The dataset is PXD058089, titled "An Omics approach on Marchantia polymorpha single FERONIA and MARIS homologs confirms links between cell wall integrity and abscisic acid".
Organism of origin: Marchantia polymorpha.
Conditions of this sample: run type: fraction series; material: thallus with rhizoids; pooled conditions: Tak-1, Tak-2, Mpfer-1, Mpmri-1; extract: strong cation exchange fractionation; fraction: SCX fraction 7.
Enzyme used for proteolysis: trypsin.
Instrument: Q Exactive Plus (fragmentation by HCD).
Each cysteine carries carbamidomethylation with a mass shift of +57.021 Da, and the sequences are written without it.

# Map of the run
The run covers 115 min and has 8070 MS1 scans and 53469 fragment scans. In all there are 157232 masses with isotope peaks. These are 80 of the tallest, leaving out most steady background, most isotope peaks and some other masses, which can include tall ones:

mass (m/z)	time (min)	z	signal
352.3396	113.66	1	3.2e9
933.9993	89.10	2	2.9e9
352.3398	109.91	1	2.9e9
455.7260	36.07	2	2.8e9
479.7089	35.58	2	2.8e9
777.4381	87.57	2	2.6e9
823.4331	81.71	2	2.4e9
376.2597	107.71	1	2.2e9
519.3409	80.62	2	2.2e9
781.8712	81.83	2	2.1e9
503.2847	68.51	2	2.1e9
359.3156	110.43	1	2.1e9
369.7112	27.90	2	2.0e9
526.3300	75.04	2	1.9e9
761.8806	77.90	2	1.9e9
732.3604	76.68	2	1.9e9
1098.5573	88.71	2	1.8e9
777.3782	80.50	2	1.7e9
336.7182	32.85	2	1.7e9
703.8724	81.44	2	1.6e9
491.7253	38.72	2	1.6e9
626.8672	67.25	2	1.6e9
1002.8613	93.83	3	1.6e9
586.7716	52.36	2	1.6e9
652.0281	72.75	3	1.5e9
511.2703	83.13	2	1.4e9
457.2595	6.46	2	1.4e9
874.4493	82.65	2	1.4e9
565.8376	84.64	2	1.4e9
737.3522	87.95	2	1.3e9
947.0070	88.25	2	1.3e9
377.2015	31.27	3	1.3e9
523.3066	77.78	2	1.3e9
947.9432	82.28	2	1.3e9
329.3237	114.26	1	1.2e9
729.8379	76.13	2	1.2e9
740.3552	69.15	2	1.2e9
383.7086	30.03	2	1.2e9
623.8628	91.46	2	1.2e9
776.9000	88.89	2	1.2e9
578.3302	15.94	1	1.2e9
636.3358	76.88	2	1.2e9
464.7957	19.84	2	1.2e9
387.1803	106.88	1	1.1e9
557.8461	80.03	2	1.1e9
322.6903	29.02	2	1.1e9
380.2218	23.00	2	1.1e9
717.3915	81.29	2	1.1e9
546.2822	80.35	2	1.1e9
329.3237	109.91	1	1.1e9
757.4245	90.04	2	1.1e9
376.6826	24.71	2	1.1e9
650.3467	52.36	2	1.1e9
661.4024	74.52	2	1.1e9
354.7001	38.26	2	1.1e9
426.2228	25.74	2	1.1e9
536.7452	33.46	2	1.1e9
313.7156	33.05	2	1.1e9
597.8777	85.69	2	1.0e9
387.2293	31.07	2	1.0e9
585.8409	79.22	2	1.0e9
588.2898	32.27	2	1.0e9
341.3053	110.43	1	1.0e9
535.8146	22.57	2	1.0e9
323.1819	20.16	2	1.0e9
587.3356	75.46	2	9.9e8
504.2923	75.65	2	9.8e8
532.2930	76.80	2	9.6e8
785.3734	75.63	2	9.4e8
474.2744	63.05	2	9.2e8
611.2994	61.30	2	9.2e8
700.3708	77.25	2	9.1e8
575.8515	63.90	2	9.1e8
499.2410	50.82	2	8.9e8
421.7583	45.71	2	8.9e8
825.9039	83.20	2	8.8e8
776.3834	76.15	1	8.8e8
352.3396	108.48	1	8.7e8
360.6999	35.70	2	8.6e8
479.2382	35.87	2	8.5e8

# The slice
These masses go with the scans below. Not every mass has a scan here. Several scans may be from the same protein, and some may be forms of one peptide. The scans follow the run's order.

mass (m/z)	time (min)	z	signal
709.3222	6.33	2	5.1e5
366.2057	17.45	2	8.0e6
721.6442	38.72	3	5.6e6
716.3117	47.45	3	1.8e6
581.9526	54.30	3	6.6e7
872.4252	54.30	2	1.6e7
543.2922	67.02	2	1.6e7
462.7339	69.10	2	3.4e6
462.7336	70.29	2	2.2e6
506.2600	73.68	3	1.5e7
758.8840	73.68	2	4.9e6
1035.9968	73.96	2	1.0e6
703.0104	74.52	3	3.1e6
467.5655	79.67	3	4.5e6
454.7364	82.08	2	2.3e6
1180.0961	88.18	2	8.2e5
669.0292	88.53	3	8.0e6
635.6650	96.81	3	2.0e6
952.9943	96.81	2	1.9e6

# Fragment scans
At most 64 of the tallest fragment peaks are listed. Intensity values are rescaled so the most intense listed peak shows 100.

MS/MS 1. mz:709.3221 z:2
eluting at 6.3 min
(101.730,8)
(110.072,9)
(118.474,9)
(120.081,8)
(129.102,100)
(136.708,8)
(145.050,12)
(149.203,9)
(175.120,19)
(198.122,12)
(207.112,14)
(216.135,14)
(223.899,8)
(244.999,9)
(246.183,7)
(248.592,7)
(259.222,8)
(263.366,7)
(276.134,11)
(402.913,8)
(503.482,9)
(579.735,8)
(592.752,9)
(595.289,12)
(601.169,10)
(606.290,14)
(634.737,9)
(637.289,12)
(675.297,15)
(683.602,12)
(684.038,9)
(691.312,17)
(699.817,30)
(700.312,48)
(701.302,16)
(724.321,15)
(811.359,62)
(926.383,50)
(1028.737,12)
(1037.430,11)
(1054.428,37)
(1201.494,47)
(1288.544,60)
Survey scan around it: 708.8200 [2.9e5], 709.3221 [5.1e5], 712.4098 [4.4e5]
Best match: KSFQDSSNSSSSR picked at isotope +1
Estimated confidence: 99%
Protein: PX domain-containing protein (AXG93_115s1410, A0A176W754)
Annotation:
(101.730,8) [n/a]
(110.072,9) [n/a]
(118.474,9) [n/a]
(120.081,8) [F immonium]
(129.102,100) [n/a]
(136.708,8) [n/a]
(145.050,12) [n/a]
(149.203,9) [n/a]
(175.120,19) [y1]
(198.122,12) [b2-H2O]
(207.112,14) [n/a]
(216.135,14) [b2]
(223.899,8) [n/a]
(244.999,9) [n/a]
(246.183,7) [n/a]
(248.592,7) [n/a]
(259.222,8) [n/a]
(263.366,7) [n/a]
(276.134,11) [internal-FQ]
(402.913,8) [n/a]
(503.482,9) [n/a]
(579.735,8) [n/a]
(592.752,9) [y11-NH3++]
(595.289,12) [n/a]
(601.169,10) [n/a]
(606.290,14) [b5]
(634.737,9) [n/a]
(637.289,12) [y6]
(675.297,15) [n/a]
(683.602,12) [n/a]
(684.038,9) [n/a]
(691.312,17) [n/a]
(699.817,30) [precursor-H2O++]
(700.312,48) [precursor-NH3++]
(701.302,16) [n/a]
(724.321,15) [y7]
(811.359,62) [y8]
(926.383,50) [y9]
(1028.737,12) [n/a]
(1037.430,11) [y10-NH3]
(1054.428,37) [y10]
(1201.494,47) [y11]
(1288.544,60) [y12]

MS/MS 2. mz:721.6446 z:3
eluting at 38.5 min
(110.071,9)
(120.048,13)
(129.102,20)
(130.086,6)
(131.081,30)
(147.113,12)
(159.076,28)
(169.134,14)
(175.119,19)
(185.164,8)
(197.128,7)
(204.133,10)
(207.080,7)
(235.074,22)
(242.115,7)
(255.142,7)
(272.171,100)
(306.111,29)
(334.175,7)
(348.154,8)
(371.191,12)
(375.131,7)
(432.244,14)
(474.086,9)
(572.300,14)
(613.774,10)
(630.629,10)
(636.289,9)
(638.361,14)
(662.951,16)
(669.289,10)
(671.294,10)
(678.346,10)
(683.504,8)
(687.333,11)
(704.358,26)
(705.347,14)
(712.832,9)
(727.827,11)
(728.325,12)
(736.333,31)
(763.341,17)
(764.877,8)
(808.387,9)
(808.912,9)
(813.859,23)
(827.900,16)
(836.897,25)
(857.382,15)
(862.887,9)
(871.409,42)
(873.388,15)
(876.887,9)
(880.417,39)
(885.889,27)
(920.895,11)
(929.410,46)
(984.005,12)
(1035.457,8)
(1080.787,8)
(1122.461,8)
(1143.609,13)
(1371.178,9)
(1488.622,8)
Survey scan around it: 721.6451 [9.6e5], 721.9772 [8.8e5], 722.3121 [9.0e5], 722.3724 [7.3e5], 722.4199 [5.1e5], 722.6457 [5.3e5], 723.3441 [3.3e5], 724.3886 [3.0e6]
Best match: SAM[+15.9949]SGSTALDESHHPLSS[+79.9663]PR
Estimated confidence: 95%
Competing matches: SAM[+15.9949]SGSTALDESHHPLS[+79.9663]SPR (5%)
Protein: PX domain-containing protein (AXG93_115s1410, A0A176W754)
Annotation, taking the likeliest candidate:
(110.071,9) [H immonium]
(120.048,13) [n/a]
(129.102,20) [n/a]
(130.086,6) [n/a]
(131.081,30) [a2]
(147.113,12) [n/a]
(159.076,28) [b2]
(169.134,14) [n/a]
(175.119,19) [y1]
(185.164,8) [n/a]
(197.128,7) [n/a]
(204.133,10) [n/a]
(207.080,7) [internal-M[+15.9949]S-CO]
(235.074,22) [internal-M[+15.9949]S]
(242.115,7) [b3-CH4SO]
(255.142,7) [y2-NH3]
(272.171,100) [y2]
(306.111,29) [b3]
(334.175,7) [n/a]
(348.154,8) [n/a]
(371.191,12) [n/a]
(375.131,7) [b4-H2O]
(432.244,14) [n/a]
(474.086,9) [n/a]
(572.300,14) [n/a]
(613.774,10) [y10++]
(630.629,10) [n/a]
(636.289,9) [n/a]
(638.361,14) [y6-H3PO4]
(662.951,16) [n/a]
(669.289,10) [n/a]
(671.294,10) [y11++]
(678.346,10) [n/a]
(683.504,8) [n/a]
(687.333,11) [n/a]
(704.358,26) [n/a]
(705.347,14) [n/a]
(712.832,9) [n/a]
(727.827,11) [y12++]
(728.325,12) [y12++ iso1]
(736.333,31) [y6]
(763.341,17) [y13++]
(764.877,8) [y14-H3PO4++]
(808.387,9) [y15-H3PO4++]
(808.912,9) [n/a]
(813.859,23) [y14++]
(827.900,16) [n/a]
(836.897,25) [y16-H3PO4++]
(857.382,15) [y15++]
(862.887,9) [b17++]
(871.409,42) [n/a]
(873.388,15) [y7]
(876.887,9) [y16-H2O++]
(880.417,39) [y17-H3PO4++]
(885.889,27) [y16++]
(920.895,11) [y17-NH3++]
(929.410,46) [y17++]
(984.005,12) [n/a]
(1035.457,8) [n/a]
(1080.787,8) [n/a]
(1122.461,8) [n/a]
(1143.609,13) [n/a]
(1371.178,9) [n/a]
(1488.622,8) [n/a]

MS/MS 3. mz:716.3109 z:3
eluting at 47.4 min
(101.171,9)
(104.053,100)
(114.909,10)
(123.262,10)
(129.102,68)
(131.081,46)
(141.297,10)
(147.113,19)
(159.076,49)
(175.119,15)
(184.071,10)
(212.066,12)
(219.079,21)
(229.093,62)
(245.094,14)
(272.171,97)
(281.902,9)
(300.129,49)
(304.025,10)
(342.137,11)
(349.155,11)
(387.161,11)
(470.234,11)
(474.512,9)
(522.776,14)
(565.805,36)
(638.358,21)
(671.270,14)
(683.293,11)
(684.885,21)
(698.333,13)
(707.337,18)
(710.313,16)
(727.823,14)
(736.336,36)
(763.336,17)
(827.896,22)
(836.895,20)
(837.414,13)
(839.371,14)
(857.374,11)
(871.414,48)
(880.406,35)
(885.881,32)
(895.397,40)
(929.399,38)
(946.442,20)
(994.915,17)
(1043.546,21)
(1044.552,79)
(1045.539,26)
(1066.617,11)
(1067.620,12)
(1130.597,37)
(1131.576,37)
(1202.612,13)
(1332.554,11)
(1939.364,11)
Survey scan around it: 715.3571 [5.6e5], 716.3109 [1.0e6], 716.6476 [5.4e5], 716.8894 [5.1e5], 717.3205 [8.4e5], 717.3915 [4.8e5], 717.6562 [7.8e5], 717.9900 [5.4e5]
Against scan 2, the neutral mass is about 16.00 Da lighter. Recurring here: scan 2's y1, y2, y6, y12++, y13++, y15++, y16++ and y17++.
Best match: SAMSGSTALDESHHPLSS[+79.9663]PR
Estimated confidence: 85%
Competing matches: SAMSGSTALDESHHPLS[+79.9663]SPR (15%)
Protein: PX domain-containing protein (AXG93_115s1410, A0A176W754)
Annotation, taking the likeliest candidate:
(101.171,9) [n/a]
(104.053,100) [M immonium]
(114.909,10) [n/a]
(123.262,10) [n/a]
(129.102,68) [n/a]
(131.081,46) [a2]
(141.297,10) [n/a]
(147.113,19) [n/a]
(159.076,49) [b2]
(175.119,15) [y1]
(184.071,10) [n/a]
(212.066,12) [n/a]
(219.079,21) [n/a]
(229.093,62) [n/a]
(245.094,14) [n/a]
(272.171,97) [y2]
(281.902,9) [n/a]
(300.129,49) [n/a]
(304.025,10) [n/a]
(342.137,11) [n/a]
(349.155,11) [n/a]
(387.161,11) [n/a]
(470.234,11) [n/a]
(474.512,9) [n/a]
(522.776,14) [n/a]
(565.805,36) [n/a]
(638.358,21) [y6-H3PO4]
(671.270,14) [y11++]
(683.293,11) [n/a]
(684.885,21) [n/a]
(698.333,13) [n/a]
(707.337,18) [n/a]
(710.313,16) [precursor-H2O+++]
(727.823,14) [y12++]
(736.336,36) [y6]
(763.336,17) [y13++]
(827.896,22) [n/a]
(836.895,20) [y16-H3PO4++]
(837.414,13) [n/a]
(839.371,14) [n/a]
(857.374,11) [y15++]
(871.414,48) [n/a]
(880.406,35) [y17-H3PO4++]
(885.881,32) [y16++]
(895.397,40) [n/a]
(929.399,38) [y17++]
(946.442,20) [n/a]
(994.915,17) [y18++]
(1043.546,21) [n/a]
(1044.552,79) [n/a]
(1045.539,26) [n/a]
(1066.617,11) [n/a]
(1067.620,12) [n/a]
(1130.597,37) [n/a]
(1131.576,37) [n/a]
(1202.612,13) [n/a]
(1332.554,11) [n/a]
(1939.364,11) [n/a]

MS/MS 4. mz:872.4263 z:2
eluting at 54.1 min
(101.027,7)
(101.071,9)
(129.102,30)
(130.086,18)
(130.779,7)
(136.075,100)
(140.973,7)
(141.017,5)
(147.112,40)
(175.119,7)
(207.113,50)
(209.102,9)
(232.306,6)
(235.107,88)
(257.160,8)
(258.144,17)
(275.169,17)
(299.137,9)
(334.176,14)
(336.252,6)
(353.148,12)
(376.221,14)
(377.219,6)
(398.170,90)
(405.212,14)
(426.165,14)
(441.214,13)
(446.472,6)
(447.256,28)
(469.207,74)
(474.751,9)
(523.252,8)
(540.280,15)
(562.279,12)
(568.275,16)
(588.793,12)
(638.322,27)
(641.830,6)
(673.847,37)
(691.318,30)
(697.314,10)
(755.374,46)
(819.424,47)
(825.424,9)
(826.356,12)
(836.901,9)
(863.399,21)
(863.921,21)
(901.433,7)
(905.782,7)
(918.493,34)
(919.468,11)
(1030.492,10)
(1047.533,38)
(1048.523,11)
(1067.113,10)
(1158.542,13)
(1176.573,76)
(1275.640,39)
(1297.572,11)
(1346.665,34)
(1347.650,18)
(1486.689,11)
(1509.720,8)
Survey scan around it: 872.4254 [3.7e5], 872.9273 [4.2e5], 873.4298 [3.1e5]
Best match: AYYAVEEVKEDATQK
Estimated confidence: 99%
Protein: MPN domain-containing protein (AXG93_2930s1010, A0A176VQB3)
Annotation:
(101.027,7) [n/a]
(101.071,9) [Q immonium]
(129.102,30) [y1-H2O]
(130.086,18) [y1-NH3]
(130.779,7) [n/a]
(136.075,100) [Y immonium]
(140.973,7) [n/a]
(141.017,5) [n/a]
(147.112,40) [y1]
(175.119,7) [n/a]
(207.113,50) [a2]
(209.102,9) [n/a]
(232.306,6) [n/a]
(235.107,88) [b2]
(257.160,8) [y2-H2O]
(258.144,17) [y2-NH3]
(275.169,17) [y2]
(299.137,9) [n/a]
(334.176,14) [internal-YAV]
(336.252,6) [n/a]
(353.148,12) [n/a]
(376.221,14) [y3]
(377.219,6) [n/a]
(398.170,90) [b3]
(405.212,14) [n/a]
(426.165,14) [n/a]
(441.214,13) [a4]
(446.472,6) [n/a]
(447.256,28) [y4]
(469.207,74) [b4]
(474.751,9) [n/a]
(523.252,8) [n/a]
(540.280,15) [a5]
(562.279,12) [y5]
(568.275,16) [b5]
(588.793,12) [y10++]
(638.322,27) [y11++]
(641.830,6) [n/a]
(673.847,37) [y12++]
(691.318,30) [y6]
(697.314,10) [b6]
(755.374,46) [y13++]
(819.424,47) [y7]
(825.424,9) [n/a]
(826.356,12) [b7]
(836.901,9) [y14++]
(863.399,21) [n/a]
(863.921,21) [precursor-NH3++]
(901.433,7) [n/a]
(905.782,7) [n/a]
(918.493,34) [y8]
(919.468,11) [n/a]
(1030.492,10) [y9-NH3]
(1047.533,38) [y9]
(1048.523,11) [n/a]
(1067.113,10) [n/a]
(1158.542,13) [y10-H2O]
(1176.573,76) [y10]
(1275.640,39) [y11]
(1297.572,11) [b11]
(1346.665,34) [y12]
(1347.650,18) [n/a]
(1486.689,11) [n/a]
(1509.720,8) [y13]

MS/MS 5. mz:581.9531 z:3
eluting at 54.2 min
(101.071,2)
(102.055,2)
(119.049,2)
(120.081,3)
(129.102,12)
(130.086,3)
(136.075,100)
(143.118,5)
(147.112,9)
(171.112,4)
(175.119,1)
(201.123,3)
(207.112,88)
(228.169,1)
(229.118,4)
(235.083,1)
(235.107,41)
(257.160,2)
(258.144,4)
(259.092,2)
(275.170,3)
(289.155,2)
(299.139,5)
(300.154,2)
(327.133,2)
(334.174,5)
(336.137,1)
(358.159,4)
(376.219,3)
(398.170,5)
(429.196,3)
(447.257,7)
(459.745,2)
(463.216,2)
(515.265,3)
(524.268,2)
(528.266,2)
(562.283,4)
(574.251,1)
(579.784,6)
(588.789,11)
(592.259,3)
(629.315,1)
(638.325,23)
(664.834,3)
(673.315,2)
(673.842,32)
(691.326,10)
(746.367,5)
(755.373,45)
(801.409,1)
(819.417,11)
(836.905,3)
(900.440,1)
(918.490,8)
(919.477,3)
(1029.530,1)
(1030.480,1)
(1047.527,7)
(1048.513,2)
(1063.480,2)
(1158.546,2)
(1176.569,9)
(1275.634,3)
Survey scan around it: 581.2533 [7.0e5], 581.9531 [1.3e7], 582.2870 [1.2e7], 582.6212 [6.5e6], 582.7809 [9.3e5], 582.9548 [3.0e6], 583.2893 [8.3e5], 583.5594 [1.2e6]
Same neutral mass as scan 4, at another charge and at about the same time. The peaks in common include that scan's y9, y10, y10++, y11, y11++, y12++, y13++ and y14++.
Best match: AYYAVEEVKEDATQK
Estimated confidence: 99%
Protein: MPN domain-containing protein (AXG93_2930s1010, A0A176VQB3)
Annotation:
(101.071,2) [Q immonium]
(102.055,2) [E immonium]
(119.049,2) [n/a]
(120.081,3) [n/a]
(129.102,12) [y1-H2O]
(130.086,3) [y1-NH3]
(136.075,100) [Y immonium]
(143.118,5) [internal-AV-CO]
(147.112,9) [y1]
(171.112,4) [internal-AV]
(175.119,1) [n/a]
(201.123,3) [internal-VE-CO]
(207.112,88) [a2]
(228.169,1) [internal-VK]
(229.118,4) [internal-VE]
(235.083,1) [n/a]
(235.107,41) [b2]
(257.160,2) [y2-H2O]
(258.144,4) [y2-NH3]
(259.092,2) [internal-EE]
(275.170,3) [y2]
(289.155,2) [n/a]
(299.139,5) [internal-YY-CO]
(300.154,2) [internal-AVE]
(327.133,2) [internal-YY]
(334.174,5) [internal-YAV]
(336.137,1) [n/a]
(358.159,4) [internal-VEE]
(376.219,3) [y3]
(398.170,5) [b3]
(429.196,3) [internal-AVEE]
(447.257,7) [y4]
(459.745,2) [y8++]
(463.216,2) [internal-YAVE]
(515.265,3) [y9-H2O++]
(524.268,2) [y9++]
(528.266,2) [n/a]
(562.283,4) [y5]
(574.251,1) [n/a]
(579.784,6) [y10-H2O++]
(588.789,11) [y10++]
(592.259,3) [n/a]
(629.315,1) [y11-H2O++]
(638.325,23) [y11++]
(664.834,3) [y12-H2O++]
(673.315,2) [y6-H2O]
(673.842,32) [y12++]
(691.326,10) [y6]
(746.367,5) [y13-H2O++]
(755.373,45) [y13++]
(801.409,1) [y7-H2O]
(819.417,11) [y7]
(836.905,3) [y14++]
(900.440,1) [n/a]
(918.490,8) [y8]
(919.477,3) [n/a]
(1029.530,1) [y9-H2O]
(1030.480,1) [n/a]
(1047.527,7) [y9]
(1048.513,2) [n/a]
(1063.480,2) [n/a]
(1158.546,2) [n/a]
(1176.569,9) [y10]
(1275.634,3) [y11]

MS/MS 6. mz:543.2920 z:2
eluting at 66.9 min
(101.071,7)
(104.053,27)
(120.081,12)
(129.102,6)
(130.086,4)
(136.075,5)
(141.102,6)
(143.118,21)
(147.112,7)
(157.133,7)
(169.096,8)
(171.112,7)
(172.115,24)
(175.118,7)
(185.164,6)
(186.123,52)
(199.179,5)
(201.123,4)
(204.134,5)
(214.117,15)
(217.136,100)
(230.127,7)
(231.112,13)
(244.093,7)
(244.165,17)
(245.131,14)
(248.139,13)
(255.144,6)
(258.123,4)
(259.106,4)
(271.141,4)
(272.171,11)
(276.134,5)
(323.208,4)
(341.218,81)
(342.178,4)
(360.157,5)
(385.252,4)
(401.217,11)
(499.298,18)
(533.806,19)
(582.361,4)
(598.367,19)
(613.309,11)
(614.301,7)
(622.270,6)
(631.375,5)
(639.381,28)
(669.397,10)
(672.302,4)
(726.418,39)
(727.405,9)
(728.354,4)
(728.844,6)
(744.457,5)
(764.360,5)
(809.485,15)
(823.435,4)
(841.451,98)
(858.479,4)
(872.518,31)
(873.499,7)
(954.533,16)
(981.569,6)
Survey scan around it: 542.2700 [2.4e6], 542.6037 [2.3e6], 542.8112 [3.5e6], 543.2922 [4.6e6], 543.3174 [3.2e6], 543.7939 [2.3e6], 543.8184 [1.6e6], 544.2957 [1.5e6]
Best match: MLDGAVNLPR
Estimated confidence: 99%
Protein: PX domain-containing protein (AXG93_115s1410, A0A176W754)
Annotation:
(101.071,7) [n/a]
(104.053,27) [M immonium]
(120.081,12) [n/a]
(129.102,6) [n/a]
(130.086,4) [n/a]
(136.075,5) [n/a]
(141.102,6) [n/a]
(143.118,21) [internal-AV-CO]
(147.112,7) [n/a]
(157.133,7) [n/a]
(169.096,8) [n/a]
(171.112,7) [internal-AV]
(172.115,24) [n/a]
(175.118,7) [y1]
(185.164,6) [n/a]
(186.123,52) [n/a]
(199.179,5) [n/a]
(201.123,4) [n/a]
(204.134,5) [n/a]
(214.117,15) [n/a]
(217.136,100) [a2]
(230.127,7) [n/a]
(231.112,13) [n/a]
(244.093,7) [internal-DGA]
(244.165,17) [n/a]
(245.131,14) [b2]
(248.139,13) [n/a]
(255.144,6) [y2-NH3]
(258.123,4) [n/a]
(259.106,4) [n/a]
(271.141,4) [n/a]
(272.171,11) [y2]
(276.134,5) [n/a]
(323.208,4) [n/a]
(341.218,81) [n/a]
(342.178,4) [n/a]
(360.157,5) [b3]
(385.252,4) [y3]
(401.217,11) [n/a]
(499.298,18) [y4]
(533.806,19) [n/a]
(582.361,4) [n/a]
(598.367,19) [y5]
(613.309,11) [n/a]
(614.301,7) [n/a]
(622.270,6) [n/a]
(631.375,5) [n/a]
(639.381,28) [n/a]
(669.397,10) [y6]
(672.302,4) [n/a]
(726.418,39) [y7]
(727.405,9) [n/a]
(728.354,4) [n/a]
(728.844,6) [n/a]
(744.457,5) [n/a]
(764.360,5) [n/a]
(809.485,15) [n/a]
(823.435,4) [y8-H2O]
(841.451,98) [y8]
(858.479,4) [n/a]
(872.518,31) [n/a]
(873.499,7) [n/a]
(954.533,16) [y9]
(981.569,6) [n/a]
Likely co-fragmented peptide: NVGAINSLIGK, charge 2, m/z 543.32; its peaks: 147.112 = y1 | 204.134 = y2 | 214.117 = b2 | 271.141 = b3 | 342.178 = b4 | 631.375 = y6 | 744.457 = y7 | 872.518 = y9

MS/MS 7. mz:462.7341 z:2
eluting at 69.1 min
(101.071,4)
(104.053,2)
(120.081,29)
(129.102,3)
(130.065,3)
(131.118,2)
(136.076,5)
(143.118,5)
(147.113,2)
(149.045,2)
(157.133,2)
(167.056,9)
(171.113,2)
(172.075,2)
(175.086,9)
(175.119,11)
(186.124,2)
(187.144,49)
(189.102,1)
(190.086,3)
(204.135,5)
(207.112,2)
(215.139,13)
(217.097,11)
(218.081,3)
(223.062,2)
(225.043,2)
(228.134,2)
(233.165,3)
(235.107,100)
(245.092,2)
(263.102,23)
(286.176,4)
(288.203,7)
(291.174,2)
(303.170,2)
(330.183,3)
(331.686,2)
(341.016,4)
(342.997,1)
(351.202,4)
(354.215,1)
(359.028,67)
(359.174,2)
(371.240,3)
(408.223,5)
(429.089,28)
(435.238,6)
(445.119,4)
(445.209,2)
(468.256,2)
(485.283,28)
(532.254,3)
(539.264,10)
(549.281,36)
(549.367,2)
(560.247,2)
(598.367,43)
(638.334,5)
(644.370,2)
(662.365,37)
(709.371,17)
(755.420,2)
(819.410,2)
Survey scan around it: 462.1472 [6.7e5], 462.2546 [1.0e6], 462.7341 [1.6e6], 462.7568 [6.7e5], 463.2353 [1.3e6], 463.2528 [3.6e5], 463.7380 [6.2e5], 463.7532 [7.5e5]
Best match: DFLNM[+15.9949]IR
Estimated confidence: 99%
Protein: PX domain-containing protein (AXG93_115s1410, A0A176W754)
Annotation:
(101.071,4) [n/a]
(104.053,2) [M immonium]
(120.081,29) [F immonium]
(129.102,3) [n/a]
(130.065,3) [n/a]
(131.118,2) [n/a]
(136.076,5) [n/a]
(143.118,5) [n/a]
(147.113,2) [n/a]
(149.045,2) [n/a]
(157.133,2) [n/a]
(167.056,9) [n/a]
(171.113,2) [n/a]
(172.075,2) [n/a]
(175.086,9) [n/a]
(175.119,11) [y1]
(186.124,2) [n/a]
(187.144,49) [n/a]
(189.102,1) [n/a]
(190.086,3) [n/a]
(204.135,5) [n/a]
(207.112,2) [n/a]
(215.139,13) [n/a]
(217.097,11) [n/a]
(218.081,3) [n/a]
(223.062,2) [n/a]
(225.043,2) [n/a]
(228.134,2) [n/a]
(233.165,3) [n/a]
(235.107,100) [a2]
(245.092,2) [b2-H2O]
(263.102,23) [b2]
(286.176,4) [n/a]
(288.203,7) [y2]
(291.174,2) [n/a]
(303.170,2) [n/a]
(330.183,3) [n/a]
(331.686,2) [y5++]
(341.016,4) [n/a]
(342.997,1) [n/a]
(351.202,4) [n/a]
(354.215,1) [n/a]
(359.028,67) [n/a]
(359.174,2) [n/a]
(371.240,3) [y3-CH4SO]
(408.223,5) [n/a]
(429.089,28) [n/a]
(435.238,6) [y3]
(445.119,4) [n/a]
(445.209,2) [n/a]
(468.256,2) [n/a]
(485.283,28) [y4-CH4SO]
(532.254,3) [y4-NH3]
(539.264,10) [n/a]
(549.281,36) [y4]
(549.367,2) [n/a]
(560.247,2) [n/a]
(598.367,43) [y5-CH4SO]
(638.334,5) [n/a]
(644.370,2) [n/a]
(662.365,37) [y5]
(709.371,17) [n/a]
(755.420,2) [n/a]
(819.410,2) [n/a]

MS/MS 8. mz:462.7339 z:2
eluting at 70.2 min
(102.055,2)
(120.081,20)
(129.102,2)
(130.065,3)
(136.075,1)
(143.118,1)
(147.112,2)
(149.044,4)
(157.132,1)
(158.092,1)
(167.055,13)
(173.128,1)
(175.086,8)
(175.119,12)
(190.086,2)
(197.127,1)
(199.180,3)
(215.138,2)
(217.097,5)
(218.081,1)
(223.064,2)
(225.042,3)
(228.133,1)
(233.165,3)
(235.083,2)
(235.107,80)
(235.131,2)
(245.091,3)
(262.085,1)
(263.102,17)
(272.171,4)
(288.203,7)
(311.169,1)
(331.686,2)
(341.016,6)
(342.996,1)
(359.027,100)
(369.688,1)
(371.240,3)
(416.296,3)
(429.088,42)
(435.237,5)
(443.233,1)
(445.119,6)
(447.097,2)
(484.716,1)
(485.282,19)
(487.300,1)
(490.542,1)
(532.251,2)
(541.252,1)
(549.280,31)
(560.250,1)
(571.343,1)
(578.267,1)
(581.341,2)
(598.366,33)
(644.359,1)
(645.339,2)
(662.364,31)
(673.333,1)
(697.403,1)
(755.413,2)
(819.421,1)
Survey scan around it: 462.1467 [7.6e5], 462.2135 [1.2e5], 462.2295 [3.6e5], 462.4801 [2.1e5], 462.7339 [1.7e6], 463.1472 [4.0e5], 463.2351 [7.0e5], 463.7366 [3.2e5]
Same precursor as scan 7. Shared peaks include scan 7's b2, y1, y2, y3, y4, y5 and y5++.
Best match: DFLNM[+15.9949]IR
Estimated confidence: 99%
Protein: PX domain-containing protein (AXG93_115s1410, A0A176W754)
Annotation:
(102.055,2) [n/a]
(120.081,20) [F immonium]
(129.102,2) [n/a]
(130.065,3) [n/a]
(136.075,1) [n/a]
(143.118,1) [n/a]
(147.112,2) [n/a]
(149.044,4) [n/a]
(157.132,1) [n/a]
(158.092,1) [y1-NH3]
(167.055,13) [n/a]
(173.128,1) [n/a]
(175.086,8) [n/a]
(175.119,12) [y1]
(190.086,2) [n/a]
(197.127,1) [n/a]
(199.180,3) [n/a]
(215.138,2) [n/a]
(217.097,5) [n/a]
(218.081,1) [n/a]
(223.064,2) [n/a]
(225.042,3) [n/a]
(228.133,1) [internal-LN]
(233.165,3) [n/a]
(235.083,2) [n/a]
(235.107,80) [a2]
(235.131,2) [n/a]
(245.091,3) [b2-H2O]
(262.085,1) [internal-NM[+15.9949]]
(263.102,17) [b2]
(272.171,4) [n/a]
(288.203,7) [y2]
(311.169,1) [n/a]
(331.686,2) [y5++]
(341.016,6) [n/a]
(342.996,1) [n/a]
(359.027,100) [n/a]
(369.688,1) [n/a]
(371.240,3) [y3-CH4SO]
(416.296,3) [n/a]
(429.088,42) [n/a]
(435.237,5) [y3]
(443.233,1) [n/a]
(445.119,6) [n/a]
(447.097,2) [n/a]
(484.716,1) [n/a]
(485.282,19) [y4-CH4SO]
(487.300,1) [n/a]
(490.542,1) [n/a]
(532.251,2) [y4-NH3]
(541.252,1) [n/a]
(549.280,31) [y4]
(560.250,1) [n/a]
(571.343,1) [n/a]
(578.267,1) [n/a]
(581.341,2) [n/a]
(598.366,33) [y5-CH4SO]
(644.359,1) [n/a]
(645.339,2) [y5-NH3]
(662.364,31) [y5]
(673.333,1) [n/a]
(697.403,1) [n/a]
(755.413,2) [n/a]
(819.421,1) [n/a]

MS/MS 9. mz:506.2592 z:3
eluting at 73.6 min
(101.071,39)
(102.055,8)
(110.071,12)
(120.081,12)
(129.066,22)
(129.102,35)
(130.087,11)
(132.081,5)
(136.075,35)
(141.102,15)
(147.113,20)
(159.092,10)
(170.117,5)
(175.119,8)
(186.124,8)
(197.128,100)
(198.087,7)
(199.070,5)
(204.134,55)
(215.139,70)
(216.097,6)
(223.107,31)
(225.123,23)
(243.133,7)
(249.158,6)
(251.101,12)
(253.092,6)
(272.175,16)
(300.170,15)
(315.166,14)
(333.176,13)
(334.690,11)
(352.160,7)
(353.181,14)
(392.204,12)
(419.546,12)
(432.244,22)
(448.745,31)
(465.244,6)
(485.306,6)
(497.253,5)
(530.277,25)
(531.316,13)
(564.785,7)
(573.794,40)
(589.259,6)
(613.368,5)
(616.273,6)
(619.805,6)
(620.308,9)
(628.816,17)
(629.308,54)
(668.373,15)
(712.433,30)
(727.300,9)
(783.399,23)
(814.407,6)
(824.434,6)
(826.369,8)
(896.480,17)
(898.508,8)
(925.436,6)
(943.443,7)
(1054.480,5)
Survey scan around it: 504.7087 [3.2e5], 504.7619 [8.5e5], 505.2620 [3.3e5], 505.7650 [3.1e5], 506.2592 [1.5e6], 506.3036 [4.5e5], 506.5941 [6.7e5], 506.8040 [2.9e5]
Best match: EIQSYLDHVVEGK
Estimated confidence: 99%
Protein: MPN domain-containing protein (AXG93_2930s1010, A0A176VQB3)
Annotation:
(101.071,39) [Q immonium]
(102.055,8) [a1]
(110.071,12) [H immonium]
(120.081,12) [n/a]
(129.066,22) [n/a]
(129.102,35) [y1-H2O]
(130.087,11) [y1-NH3]
(132.081,5) [n/a]
(136.075,35) [Y immonium]
(141.102,15) [n/a]
(147.113,20) [y1]
(159.092,10) [n/a]
(170.117,5) [n/a]
(175.119,8) [n/a]
(186.124,8) [y2-H2O]
(197.128,100) [n/a]
(198.087,7) [internal-QS-H2O]
(199.070,5) [n/a]
(204.134,55) [y2]
(215.139,70) [a2]
(216.097,6) [internal-QS]
(223.107,31) [internal-SY-CO]
(225.123,23) [b2-H2O]
(243.133,7) [b2]
(249.158,6) [n/a]
(251.101,12) [internal-SY]
(253.092,6) [internal-DH]
(272.175,16) [n/a]
(300.170,15) [n/a]
(315.166,14) [y3-H2O]
(333.176,13) [y3]
(334.690,11) [y6++]
(352.160,7) [internal-DHV]
(353.181,14) [b3-H2O]
(392.204,12) [y7++]
(419.546,12) [n/a]
(432.244,22) [y4]
(448.745,31) [y8++]
(465.244,6) [internal-LDHV]
(485.306,6) [n/a]
(497.253,5) [n/a]
(530.277,25) [y9++]
(531.316,13) [y5]
(564.785,7) [y10-H2O++]
(573.794,40) [y10++]
(589.259,6) [n/a]
(613.368,5) [n/a]
(616.273,6) [n/a]
(619.805,6) [n/a]
(620.308,9) [n/a]
(628.816,17) [y11-H2O++]
(629.308,54) [y11-NH3++]
(668.373,15) [y6]
(712.433,30) [n/a]
(727.300,9) [n/a]
(783.399,23) [y7]
(814.407,6) [n/a]
(824.434,6) [n/a]
(826.369,8) [n/a]
(896.480,17) [y8]
(898.508,8) [n/a]
(925.436,6) [n/a]
(943.443,7) [n/a]
(1054.480,5) [n/a]

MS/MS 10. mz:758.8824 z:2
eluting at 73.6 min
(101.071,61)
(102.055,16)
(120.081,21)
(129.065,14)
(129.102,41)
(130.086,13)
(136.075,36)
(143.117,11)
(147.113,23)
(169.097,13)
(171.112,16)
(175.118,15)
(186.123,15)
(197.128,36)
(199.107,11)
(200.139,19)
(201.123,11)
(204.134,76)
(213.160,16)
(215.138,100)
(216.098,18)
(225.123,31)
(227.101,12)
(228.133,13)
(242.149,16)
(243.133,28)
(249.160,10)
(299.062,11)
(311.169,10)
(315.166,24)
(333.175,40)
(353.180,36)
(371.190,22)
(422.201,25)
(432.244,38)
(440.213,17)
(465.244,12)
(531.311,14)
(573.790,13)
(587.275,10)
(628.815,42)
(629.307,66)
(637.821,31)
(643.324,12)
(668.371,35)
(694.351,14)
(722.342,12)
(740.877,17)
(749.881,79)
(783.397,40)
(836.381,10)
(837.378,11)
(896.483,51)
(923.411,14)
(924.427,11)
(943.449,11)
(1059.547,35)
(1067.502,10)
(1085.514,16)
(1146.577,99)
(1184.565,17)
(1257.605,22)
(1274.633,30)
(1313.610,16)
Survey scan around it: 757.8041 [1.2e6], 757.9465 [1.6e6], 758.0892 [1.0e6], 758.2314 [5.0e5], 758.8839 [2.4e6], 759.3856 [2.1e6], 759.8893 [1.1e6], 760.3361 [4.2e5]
The same neutral mass as scan 9, in a different charge state and at about the same time. Recurring here: that scan's y2, y3, y4, y5, y6, y7, y8 and y10++.
Best match: EIQSYLDHVVEGK
Estimated confidence: 99%
Protein: MPN domain-containing protein (AXG93_2930s1010, A0A176VQB3)
Annotation:
(101.071,61) [Q immonium]
(102.055,16) [a1]
(120.081,21) [n/a]
(129.065,14) [n/a]
(129.102,41) [y1-H2O]
(130.086,13) [y1-NH3]
(136.075,36) [Y immonium]
(143.117,11) [n/a]
(147.113,23) [y1]
(169.097,13) [n/a]
(171.112,16) [n/a]
(175.118,15) [n/a]
(186.123,15) [y2-H2O]
(197.128,36) [n/a]
(199.107,11) [n/a]
(200.139,19) [n/a]
(201.123,11) [n/a]
(204.134,76) [y2]
(213.160,16) [n/a]
(215.138,100) [a2]
(216.098,18) [internal-QS]
(225.123,31) [b2-H2O]
(227.101,12) [n/a]
(228.133,13) [n/a]
(242.149,16) [internal-IQ]
(243.133,28) [b2]
(249.160,10) [n/a]
(299.062,11) [n/a]
(311.169,10) [n/a]
(315.166,24) [y3-H2O]
(333.175,40) [y3]
(353.180,36) [b3-H2O]
(371.190,22) [b3]
(422.201,25) [n/a]
(432.244,38) [y4]
(440.213,17) [b4-H2O]
(465.244,12) [internal-LDHV]
(531.311,14) [y5]
(573.790,13) [y10++]
(587.275,10) [n/a]
(628.815,42) [y11-H2O++]
(629.307,66) [y11-NH3++]
(637.821,31) [y11++]
(643.324,12) [n/a]
(668.371,35) [y6]
(694.351,14) [n/a]
(722.342,12) [n/a]
(740.877,17) [n/a]
(749.881,79) [precursor-H2O++]
(783.397,40) [y7]
(836.381,10) [n/a]
(837.378,11) [n/a]
(896.483,51) [y8]
(923.411,14) [n/a]
(924.427,11) [n/a]
(943.449,11) [n/a]
(1059.547,35) [y9]
(1067.502,10) [b9-H2O]
(1085.514,16) [b9]
(1146.577,99) [y10]
(1184.565,17) [n/a]
(1257.605,22) [y11-NH3]
(1274.633,30) [y11]
(1313.610,16) [n/a]

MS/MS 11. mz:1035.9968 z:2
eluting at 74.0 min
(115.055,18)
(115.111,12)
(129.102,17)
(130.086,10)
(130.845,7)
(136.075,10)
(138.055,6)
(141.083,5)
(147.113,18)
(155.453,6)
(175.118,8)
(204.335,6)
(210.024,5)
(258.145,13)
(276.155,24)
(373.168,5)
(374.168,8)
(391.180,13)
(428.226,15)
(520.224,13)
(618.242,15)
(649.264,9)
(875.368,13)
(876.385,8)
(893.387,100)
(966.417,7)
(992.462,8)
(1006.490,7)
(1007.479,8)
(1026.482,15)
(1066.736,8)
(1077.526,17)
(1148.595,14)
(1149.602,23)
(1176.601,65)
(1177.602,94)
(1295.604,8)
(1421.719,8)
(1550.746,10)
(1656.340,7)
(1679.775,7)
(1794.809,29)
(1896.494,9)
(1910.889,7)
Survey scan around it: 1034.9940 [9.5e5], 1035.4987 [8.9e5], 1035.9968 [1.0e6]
Best match: GRVDITNSYAVPFEEDEK picked at isotope +2
Estimated confidence: 90%
Competing matches: GRVDITN[+0.9840]SYAVPFEEDEK picked at isotope +1 (10%)
Protein: MPN domain-containing protein (AXG93_2930s1010, A0A176VQB3)
Annotation, taking the likeliest candidate:
(115.055,18) [n/a]
(115.111,12) [n/a]
(129.102,17) [y1-H2O]
(130.086,10) [y1-NH3]
(130.845,7) [n/a]
(136.075,10) [Y immonium]
(138.055,6) [n/a]
(141.083,5) [n/a]
(147.113,18) [y1]
(155.453,6) [n/a]
(175.118,8) [n/a]
(204.335,6) [n/a]
(210.024,5) [n/a]
(258.145,13) [y2-H2O]
(276.155,24) [y2]
(373.168,5) [y3-H2O]
(374.168,8) [internal-PFE]
(391.180,13) [y3]
(428.226,15) [b4]
(520.224,13) [y4]
(618.242,15) [internal-PFEED]
(649.264,9) [y5]
(875.368,13) [y7-H2O]
(876.385,8) [n/a]
(893.387,100) [y7]
(966.417,7) [n/a]
(992.462,8) [y8]
(1006.490,7) [b9]
(1007.479,8) [n/a]
(1026.482,15) [precursor-NH3++]
(1066.736,8) [n/a]
(1077.526,17) [b10]
(1148.595,14) [n/a]
(1149.602,23) [n/a]
(1176.601,65) [b11]
(1177.602,94) [b11 iso1]
(1295.604,8) [n/a]
(1421.719,8) [n/a]
(1550.746,10) [n/a]
(1656.340,7) [n/a]
(1679.775,7) [n/a]
(1794.809,29) [n/a]
(1896.494,9) [n/a]
(1910.889,7) [n/a]

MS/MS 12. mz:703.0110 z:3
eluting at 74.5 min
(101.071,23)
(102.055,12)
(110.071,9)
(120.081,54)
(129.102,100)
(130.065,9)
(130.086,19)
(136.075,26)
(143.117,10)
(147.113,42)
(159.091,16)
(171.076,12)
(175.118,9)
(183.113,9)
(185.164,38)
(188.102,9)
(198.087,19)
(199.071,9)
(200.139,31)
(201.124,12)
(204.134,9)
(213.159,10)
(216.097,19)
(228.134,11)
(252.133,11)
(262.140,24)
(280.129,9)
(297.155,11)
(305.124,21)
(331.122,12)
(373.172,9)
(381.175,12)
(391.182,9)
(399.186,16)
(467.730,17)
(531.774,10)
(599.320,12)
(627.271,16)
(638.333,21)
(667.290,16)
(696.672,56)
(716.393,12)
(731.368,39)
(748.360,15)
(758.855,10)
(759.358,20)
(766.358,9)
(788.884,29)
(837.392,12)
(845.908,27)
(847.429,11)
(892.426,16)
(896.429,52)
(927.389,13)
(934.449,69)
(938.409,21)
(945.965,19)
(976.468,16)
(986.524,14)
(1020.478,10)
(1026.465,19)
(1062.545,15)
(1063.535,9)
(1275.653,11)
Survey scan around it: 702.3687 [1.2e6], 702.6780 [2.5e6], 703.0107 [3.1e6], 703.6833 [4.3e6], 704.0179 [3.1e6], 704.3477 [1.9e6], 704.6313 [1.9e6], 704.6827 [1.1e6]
Best match: QSVTNDWGGVKPAVFEEDK picked at isotope +1
Estimated confidence: 99%
Protein: PX domain-containing protein (AXG93_115s1410, A0A176W754)
Annotation:
(101.071,23) [a1]
(102.055,12) [E immonium]
(110.071,9) [n/a]
(120.081,54) [F immonium]
(129.102,100) [y1-H2O]
(130.065,9) [n/a]
(130.086,19) [y1-NH3]
(136.075,26) [n/a]
(143.117,10) [n/a]
(147.113,42) [y1]
(159.091,16) [W immonium]
(171.076,12) [n/a]
(175.118,9) [n/a]
(183.113,9) [internal-VT-H2O]
(185.164,38) [n/a]
(188.102,9) [a2]
(198.087,19) [b2-H2O]
(199.071,9) [b2-NH3]
(200.139,31) [n/a]
(201.124,12) [internal-VT]
(204.134,9) [n/a]
(213.159,10) [n/a]
(216.097,19) [b2]
(228.134,11) [n/a]
(252.133,11) [n/a]
(262.140,24) [y2]
(280.129,9) [n/a]
(297.155,11) [b3-H2O]
(305.124,21) [n/a]
(331.122,12) [internal-TND]
(373.172,9) [y3-H2O]
(381.175,12) [n/a]
(391.182,9) [y3]
(399.186,16) [b4-NH3]
(467.730,17) [y8++]
(531.774,10) [y9++]
(599.320,12) [n/a]
(627.271,16) [b6-H2O]
(638.333,21) [y12++]
(667.290,16) [y5]
(696.672,56) [precursor-H2O+++]
(716.393,12) [n/a]
(731.368,39) [y13++]
(748.360,15) [y6-H2O]
(758.855,10) [n/a]
(759.358,20) [n/a]
(766.358,9) [y6]
(788.884,29) [y14++]
(837.392,12) [y7]
(845.908,27) [y15++]
(847.429,11) [n/a]
(892.426,16) [n/a]
(896.429,52) [y16++]
(927.389,13) [b9-H2O]
(934.449,69) [y8]
(938.409,21) [n/a]
(945.965,19) [y17++]
(976.468,16) [n/a]
(986.524,14) [n/a]
(1020.478,10) [n/a]
(1026.465,19) [b10-H2O]
(1062.545,15) [y9]
(1063.535,9) [n/a]
(1275.653,11) [y12]

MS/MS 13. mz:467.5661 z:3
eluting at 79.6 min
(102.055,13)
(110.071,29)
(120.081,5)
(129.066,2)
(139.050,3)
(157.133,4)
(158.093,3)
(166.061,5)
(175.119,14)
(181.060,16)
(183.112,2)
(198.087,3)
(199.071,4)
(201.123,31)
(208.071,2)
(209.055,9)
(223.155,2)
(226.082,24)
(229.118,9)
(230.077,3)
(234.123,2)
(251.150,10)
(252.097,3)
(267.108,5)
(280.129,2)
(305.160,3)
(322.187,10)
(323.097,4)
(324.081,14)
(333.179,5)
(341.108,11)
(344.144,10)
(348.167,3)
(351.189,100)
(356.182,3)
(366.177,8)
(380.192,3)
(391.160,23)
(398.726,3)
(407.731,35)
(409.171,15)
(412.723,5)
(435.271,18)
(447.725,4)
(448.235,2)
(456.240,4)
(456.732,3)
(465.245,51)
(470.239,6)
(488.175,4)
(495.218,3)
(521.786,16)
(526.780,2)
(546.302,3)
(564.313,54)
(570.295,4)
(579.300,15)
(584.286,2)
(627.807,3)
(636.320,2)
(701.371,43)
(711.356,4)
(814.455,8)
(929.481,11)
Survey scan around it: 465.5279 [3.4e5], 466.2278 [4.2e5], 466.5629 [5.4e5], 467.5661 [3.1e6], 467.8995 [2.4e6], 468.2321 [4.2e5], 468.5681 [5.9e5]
Best match: ENDLDIHELFR
Estimated confidence: 99%
Protein: MPN domain-containing protein (AXG93_2930s1010, A0A176VQB3)
Annotation:
(102.055,13) [a1]
(110.071,29) [H immonium]
(120.081,5) [F immonium]
(129.066,2) [n/a]
(139.050,3) [n/a]
(157.133,4) [n/a]
(158.093,3) [y1-NH3]
(166.061,5) [n/a]
(175.119,14) [y1]
(181.060,16) [n/a]
(183.112,2) [n/a]
(198.087,3) [n/a]
(199.071,4) [n/a]
(201.123,31) [internal-DL-CO]
(208.071,2) [n/a]
(209.055,9) [n/a]
(223.155,2) [internal-IH-CO]
(226.082,24) [b2-H2O]
(229.118,9) [internal-DL]
(230.077,3) [internal-ND]
(234.123,2) [n/a]
(251.150,10) [internal-IH]
(252.097,3) [n/a]
(267.108,5) [internal-HE]
(280.129,2) [n/a]
(305.160,3) [y2-NH3]
(322.187,10) [y2]
(323.097,4) [n/a]
(324.081,14) [n/a]
(333.179,5) [n/a]
(341.108,11) [b3-H2O]
(344.144,10) [internal-DLD]
(348.167,3) [n/a]
(351.189,100) [y5++]
(356.182,3) [n/a]
(366.177,8) [internal-DIH]
(380.192,3) [internal-IHE]
(391.160,23) [n/a]
(398.726,3) [y6-H2O++]
(407.731,35) [y6++]
(409.171,15) [n/a]
(412.723,5) [n/a]
(435.271,18) [y3]
(447.725,4) [n/a]
(448.235,2) [n/a]
(456.240,4) [y7-H2O++]
(456.732,3) [y7-NH3++]
(465.245,51) [y7++]
(470.239,6) [n/a]
(488.175,4) [n/a]
(495.218,3) [internal-DIHE]
(521.786,16) [y8++]
(526.780,2) [n/a]
(546.302,3) [y4-H2O]
(564.313,54) [y4]
(570.295,4) [y9-H2O++]
(579.300,15) [y9++]
(584.286,2) [n/a]
(627.807,3) [y10-NH3++]
(636.320,2) [y10++]
(701.371,43) [y5]
(711.356,4) [n/a]
(814.455,8) [y6]
(929.481,11) [y7]

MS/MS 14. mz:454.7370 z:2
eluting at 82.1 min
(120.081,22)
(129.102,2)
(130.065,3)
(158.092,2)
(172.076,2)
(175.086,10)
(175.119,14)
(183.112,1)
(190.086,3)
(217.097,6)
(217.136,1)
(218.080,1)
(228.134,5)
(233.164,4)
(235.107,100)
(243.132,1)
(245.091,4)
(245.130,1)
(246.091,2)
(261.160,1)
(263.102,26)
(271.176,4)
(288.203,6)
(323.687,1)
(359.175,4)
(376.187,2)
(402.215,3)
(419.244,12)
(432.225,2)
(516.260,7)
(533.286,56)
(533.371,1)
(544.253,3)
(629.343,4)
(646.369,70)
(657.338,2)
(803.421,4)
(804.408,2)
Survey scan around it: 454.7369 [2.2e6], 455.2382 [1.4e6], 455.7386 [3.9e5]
Compared with scan 8, this peptide measures about 15.99 Da lighter. Shared peaks include that scan's b2, y1 and y2. Moved by the same mass, divided by the ion's charge: scan 8's y3 to 419.244, y4 to 533.286, y5 to 646.369, y5++ to 323.687.
Best match: DFLNMIR
Estimated confidence: 99%
Protein: PX domain-containing protein (AXG93_115s1410, A0A176W754)
Annotation:
(120.081,22) [F immonium]
(129.102,2) [n/a]
(130.065,3) [n/a]
(158.092,2) [y1-NH3]
(172.076,2) [n/a]
(175.086,10) [n/a]
(175.119,14) [y1]
(183.112,1) [n/a]
(190.086,3) [n/a]
(217.097,6) [n/a]
(217.136,1) [internal-MI-CO]
(218.080,1) [n/a]
(228.134,5) [internal-LN]
(233.164,4) [internal-FL-CO]
(235.107,100) [a2]
(243.132,1) [n/a]
(245.091,4) [b2-H2O]
(245.130,1) [internal-MI]
(246.091,2) [internal-NM]
(261.160,1) [internal-FL]
(263.102,26) [b2]
(271.176,4) [y2-NH3]
(288.203,6) [y2]
(323.687,1) [y5++]
(359.175,4) [internal-LNM]
(376.187,2) [b3]
(402.215,3) [y3-NH3]
(419.244,12) [y3]
(432.225,2) [n/a]
(516.260,7) [y4-NH3]
(533.286,56) [y4]
(533.371,1) [n/a]
(544.253,3) [n/a]
(629.343,4) [y5-NH3]
(646.369,70) [y5]
(657.338,2) [n/a]
(803.421,4) [n/a]
(804.408,2) [n/a]

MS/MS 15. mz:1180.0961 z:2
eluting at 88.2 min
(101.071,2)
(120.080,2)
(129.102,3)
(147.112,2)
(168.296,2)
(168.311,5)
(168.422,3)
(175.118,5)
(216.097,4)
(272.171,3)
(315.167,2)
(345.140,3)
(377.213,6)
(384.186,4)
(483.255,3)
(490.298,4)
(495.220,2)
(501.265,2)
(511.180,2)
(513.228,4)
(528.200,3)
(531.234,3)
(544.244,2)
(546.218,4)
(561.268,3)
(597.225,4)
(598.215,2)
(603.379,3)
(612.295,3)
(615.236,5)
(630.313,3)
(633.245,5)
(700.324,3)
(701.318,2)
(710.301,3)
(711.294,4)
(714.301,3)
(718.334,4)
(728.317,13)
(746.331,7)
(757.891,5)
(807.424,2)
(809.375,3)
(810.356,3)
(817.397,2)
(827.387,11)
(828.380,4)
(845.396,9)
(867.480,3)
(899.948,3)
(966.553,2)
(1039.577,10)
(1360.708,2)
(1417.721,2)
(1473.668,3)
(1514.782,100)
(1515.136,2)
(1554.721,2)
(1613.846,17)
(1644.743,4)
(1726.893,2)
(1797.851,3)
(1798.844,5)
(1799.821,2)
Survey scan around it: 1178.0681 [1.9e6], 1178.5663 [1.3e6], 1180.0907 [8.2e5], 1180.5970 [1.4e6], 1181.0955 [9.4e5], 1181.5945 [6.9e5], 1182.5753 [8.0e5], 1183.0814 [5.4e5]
Best match: SQESGGSIVPGGSSYVTYLITTR
Estimated confidence: 99%
Protein: PX domain-containing protein (AXG93_115s1410, A0A176W754)
Annotation:
(101.071,2) [Q immonium]
(120.080,2) [n/a]
(129.102,3) [n/a]
(147.112,2) [n/a]
(168.296,2) [n/a]
(168.311,5) [n/a]
(168.422,3) [n/a]
(175.118,5) [y1]
(216.097,4) [b2]
(272.171,3) [n/a]
(315.167,2) [internal-GGSI]
(345.140,3) [b3]
(377.213,6) [y3]
(384.186,4) [n/a]
(483.255,3) [n/a]
(490.298,4) [y4]
(495.220,2) [n/a]
(501.265,2) [n/a]
(511.180,2) [n/a]
(513.228,4) [n/a]
(528.200,3) [b6-H2O]
(531.234,3) [n/a]
(544.244,2) [n/a]
(546.218,4) [b6]
(561.268,3) [n/a]
(597.225,4) [n/a]
(598.215,2) [n/a]
(603.379,3) [y5]
(612.295,3) [n/a]
(615.236,5) [b7-H2O]
(630.313,3) [n/a]
(633.245,5) [b7]
(700.324,3) [n/a]
(701.318,2) [n/a]
(710.301,3) [n/a]
(711.294,4) [n/a]
(714.301,3) [n/a]
(718.334,4) [a8]
(728.317,13) [b8-H2O]
(746.331,7) [b8]
(757.891,5) [y14++]
(807.424,2) [y15++]
(809.375,3) [n/a]
(810.356,3) [n/a]
(817.397,2) [a9]
(827.387,11) [b9-H2O]
(828.380,4) [b9-NH3]
(845.396,9) [b9]
(867.480,3) [y7]
(899.948,3) [n/a]
(966.553,2) [y8]
(1039.577,10) [n/a]
(1360.708,2) [y12]
(1417.721,2) [y13]
(1473.668,3) [n/a]
(1514.782,100) [y14]
(1515.136,2) [n/a]
(1554.721,2) [n/a]
(1613.846,17) [y15]
(1644.743,4) [n/a]
(1726.893,2) [n/a]
(1797.851,3) [n/a]
(1798.844,5) [n/a]
(1799.821,2) [n/a]

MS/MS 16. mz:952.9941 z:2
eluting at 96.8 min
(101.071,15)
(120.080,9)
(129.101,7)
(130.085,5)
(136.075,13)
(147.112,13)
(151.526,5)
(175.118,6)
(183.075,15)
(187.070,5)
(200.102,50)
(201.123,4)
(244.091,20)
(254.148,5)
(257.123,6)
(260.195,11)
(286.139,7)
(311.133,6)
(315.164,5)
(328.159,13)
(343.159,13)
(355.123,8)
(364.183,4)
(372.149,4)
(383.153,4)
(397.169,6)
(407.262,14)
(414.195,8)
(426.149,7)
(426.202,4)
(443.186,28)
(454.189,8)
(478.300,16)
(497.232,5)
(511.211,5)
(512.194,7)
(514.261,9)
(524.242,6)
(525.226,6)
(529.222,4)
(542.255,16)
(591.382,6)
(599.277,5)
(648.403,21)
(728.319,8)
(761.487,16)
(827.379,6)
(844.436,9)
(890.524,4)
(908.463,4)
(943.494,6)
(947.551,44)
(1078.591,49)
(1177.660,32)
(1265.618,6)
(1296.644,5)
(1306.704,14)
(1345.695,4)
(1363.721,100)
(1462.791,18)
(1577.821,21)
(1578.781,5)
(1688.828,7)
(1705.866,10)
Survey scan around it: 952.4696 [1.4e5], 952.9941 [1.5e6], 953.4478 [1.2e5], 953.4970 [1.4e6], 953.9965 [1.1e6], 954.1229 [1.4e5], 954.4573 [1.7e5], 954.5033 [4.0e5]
Best match: AQQDVGEVMGELGLAFIK
Estimated confidence: 99%
Protein: PX domain-containing protein (AXG93_115s1410, A0A176W754)
Annotation:
(101.071,15) [Q immonium]
(120.080,9) [F immonium]
(129.101,7) [y1-H2O]
(130.085,5) [y1-NH3]
(136.075,13) [n/a]
(147.112,13) [y1]
(151.526,5) [n/a]
(175.118,6) [n/a]
(183.075,15) [b2-NH3]
(187.070,5) [internal-GE]
(200.102,50) [b2]
(201.123,4) [n/a]
(244.091,20) [internal-QD]
(254.148,5) [n/a]
(257.123,6) [internal-QQ]
(260.195,11) [y2]
(286.139,7) [internal-VGE]
(311.133,6) [b3-NH3]
(315.164,5) [n/a]
(328.159,13) [b3]
(343.159,13) [internal-QDV]
(355.123,8) [n/a]
(364.183,4) [n/a]
(372.149,4) [internal-QQD]
(383.153,4) [n/a]
(397.169,6) [n/a]
(407.262,14) [y3]
(414.195,8) [n/a]
(426.149,7) [n/a]
(426.202,4) [n/a]
(443.186,28) [b4]
(454.189,8) [n/a]
(478.300,16) [y4]
(497.232,5) [n/a]
(511.211,5) [n/a]
(512.194,7) [n/a]
(514.261,9) [a5]
(524.242,6) [b5-H2O]
(525.226,6) [b5-NH3]
(529.222,4) [n/a]
(542.255,16) [b5]
(591.382,6) [y5]
(599.277,5) [b6]
(648.403,21) [y6]
(728.319,8) [b7]
(761.487,16) [y7]
(827.379,6) [b8]
(844.436,9) [y16-H2O++]
(890.524,4) [y8]
(908.463,4) [y17-H2O++]
(943.494,6) [n/a]
(947.551,44) [y9]
(1078.591,49) [y10]
(1177.660,32) [y11]
(1265.618,6) [n/a]
(1296.644,5) [n/a]
(1306.704,14) [y12]
(1345.695,4) [n/a]
(1363.721,100) [y13]
(1462.791,18) [y14]
(1577.821,21) [y15]
(1578.781,5) [n/a]
(1688.828,7) [n/a]
(1705.866,10) [y16]

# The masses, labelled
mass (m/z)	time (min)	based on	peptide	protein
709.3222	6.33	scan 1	KSFQDSSNSSSSR picked at isotope +1	PX domain-containing protein (A0A176W754)
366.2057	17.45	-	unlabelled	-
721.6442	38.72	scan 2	SAM[+15.9949]SGSTALDESHHPLSS[+79.9663]PR (site uncertain)	PX domain-containing protein (A0A176W754)
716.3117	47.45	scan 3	SAMSGSTALDESHHPLSS[+79.9663]PR (site uncertain)	PX domain-containing protein (A0A176W754)
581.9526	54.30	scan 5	AYYAVEEVKEDATQK	MPN domain-containing protein (A0A176VQB3)
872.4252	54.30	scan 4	AYYAVEEVKEDATQK	MPN domain-containing protein (A0A176VQB3)
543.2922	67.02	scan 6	MLDGAVNLPR	PX domain-containing protein (A0A176W754)
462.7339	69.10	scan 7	DFLNM[+15.9949]IR	PX domain-containing protein (A0A176W754)
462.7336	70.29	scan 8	DFLNM[+15.9949]IR	PX domain-containing protein (A0A176W754)
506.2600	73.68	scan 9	EIQSYLDHVVEGK	MPN domain-containing protein (A0A176VQB3)
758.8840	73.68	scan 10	EIQSYLDHVVEGK	MPN domain-containing protein (A0A176VQB3)
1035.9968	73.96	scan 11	GRVDITNSYAVPFEEDEK picked at isotope +2	MPN domain-containing protein (A0A176VQB3)
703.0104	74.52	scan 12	QSVTNDWGGVKPAVFEEDK picked at isotope +1	PX domain-containing protein (A0A176W754)
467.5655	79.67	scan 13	ENDLDIHELFR	MPN domain-containing protein (A0A176VQB3)
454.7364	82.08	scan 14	DFLNMIR	PX domain-containing protein (A0A176W754)
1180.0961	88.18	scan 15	SQESGGSIVPGGSSYVTYLITTR	PX domain-containing protein (A0A176W754)
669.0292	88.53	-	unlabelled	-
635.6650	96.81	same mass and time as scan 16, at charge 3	AQQDVGEVMGELGLAFIK	PX domain-containing protein (A0A176W754)
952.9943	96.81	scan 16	AQQDVGEVMGELGLAFIK	PX domain-containing protein (A0A176W754)

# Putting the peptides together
- Scans 1, 2, 3, 6, 7, 8, 12, 14, 15 and 16: 7 peptides of PX domain-containing protein (AXG93_115s1410, A0A176W754). These scans cover residues 41-60, 74-86, 150-172, 276-285, 319-337, 366-383 and 533-539 of its 583 residues.
- Scans 4, 5, 9, 10, 11 and 13: 4 peptides of MPN domain-containing protein (AXG93_2930s1010, A0A176VQB3). These scans cover residues 53-70, 110-120, 144-158 and 215-227 of its 313 residues.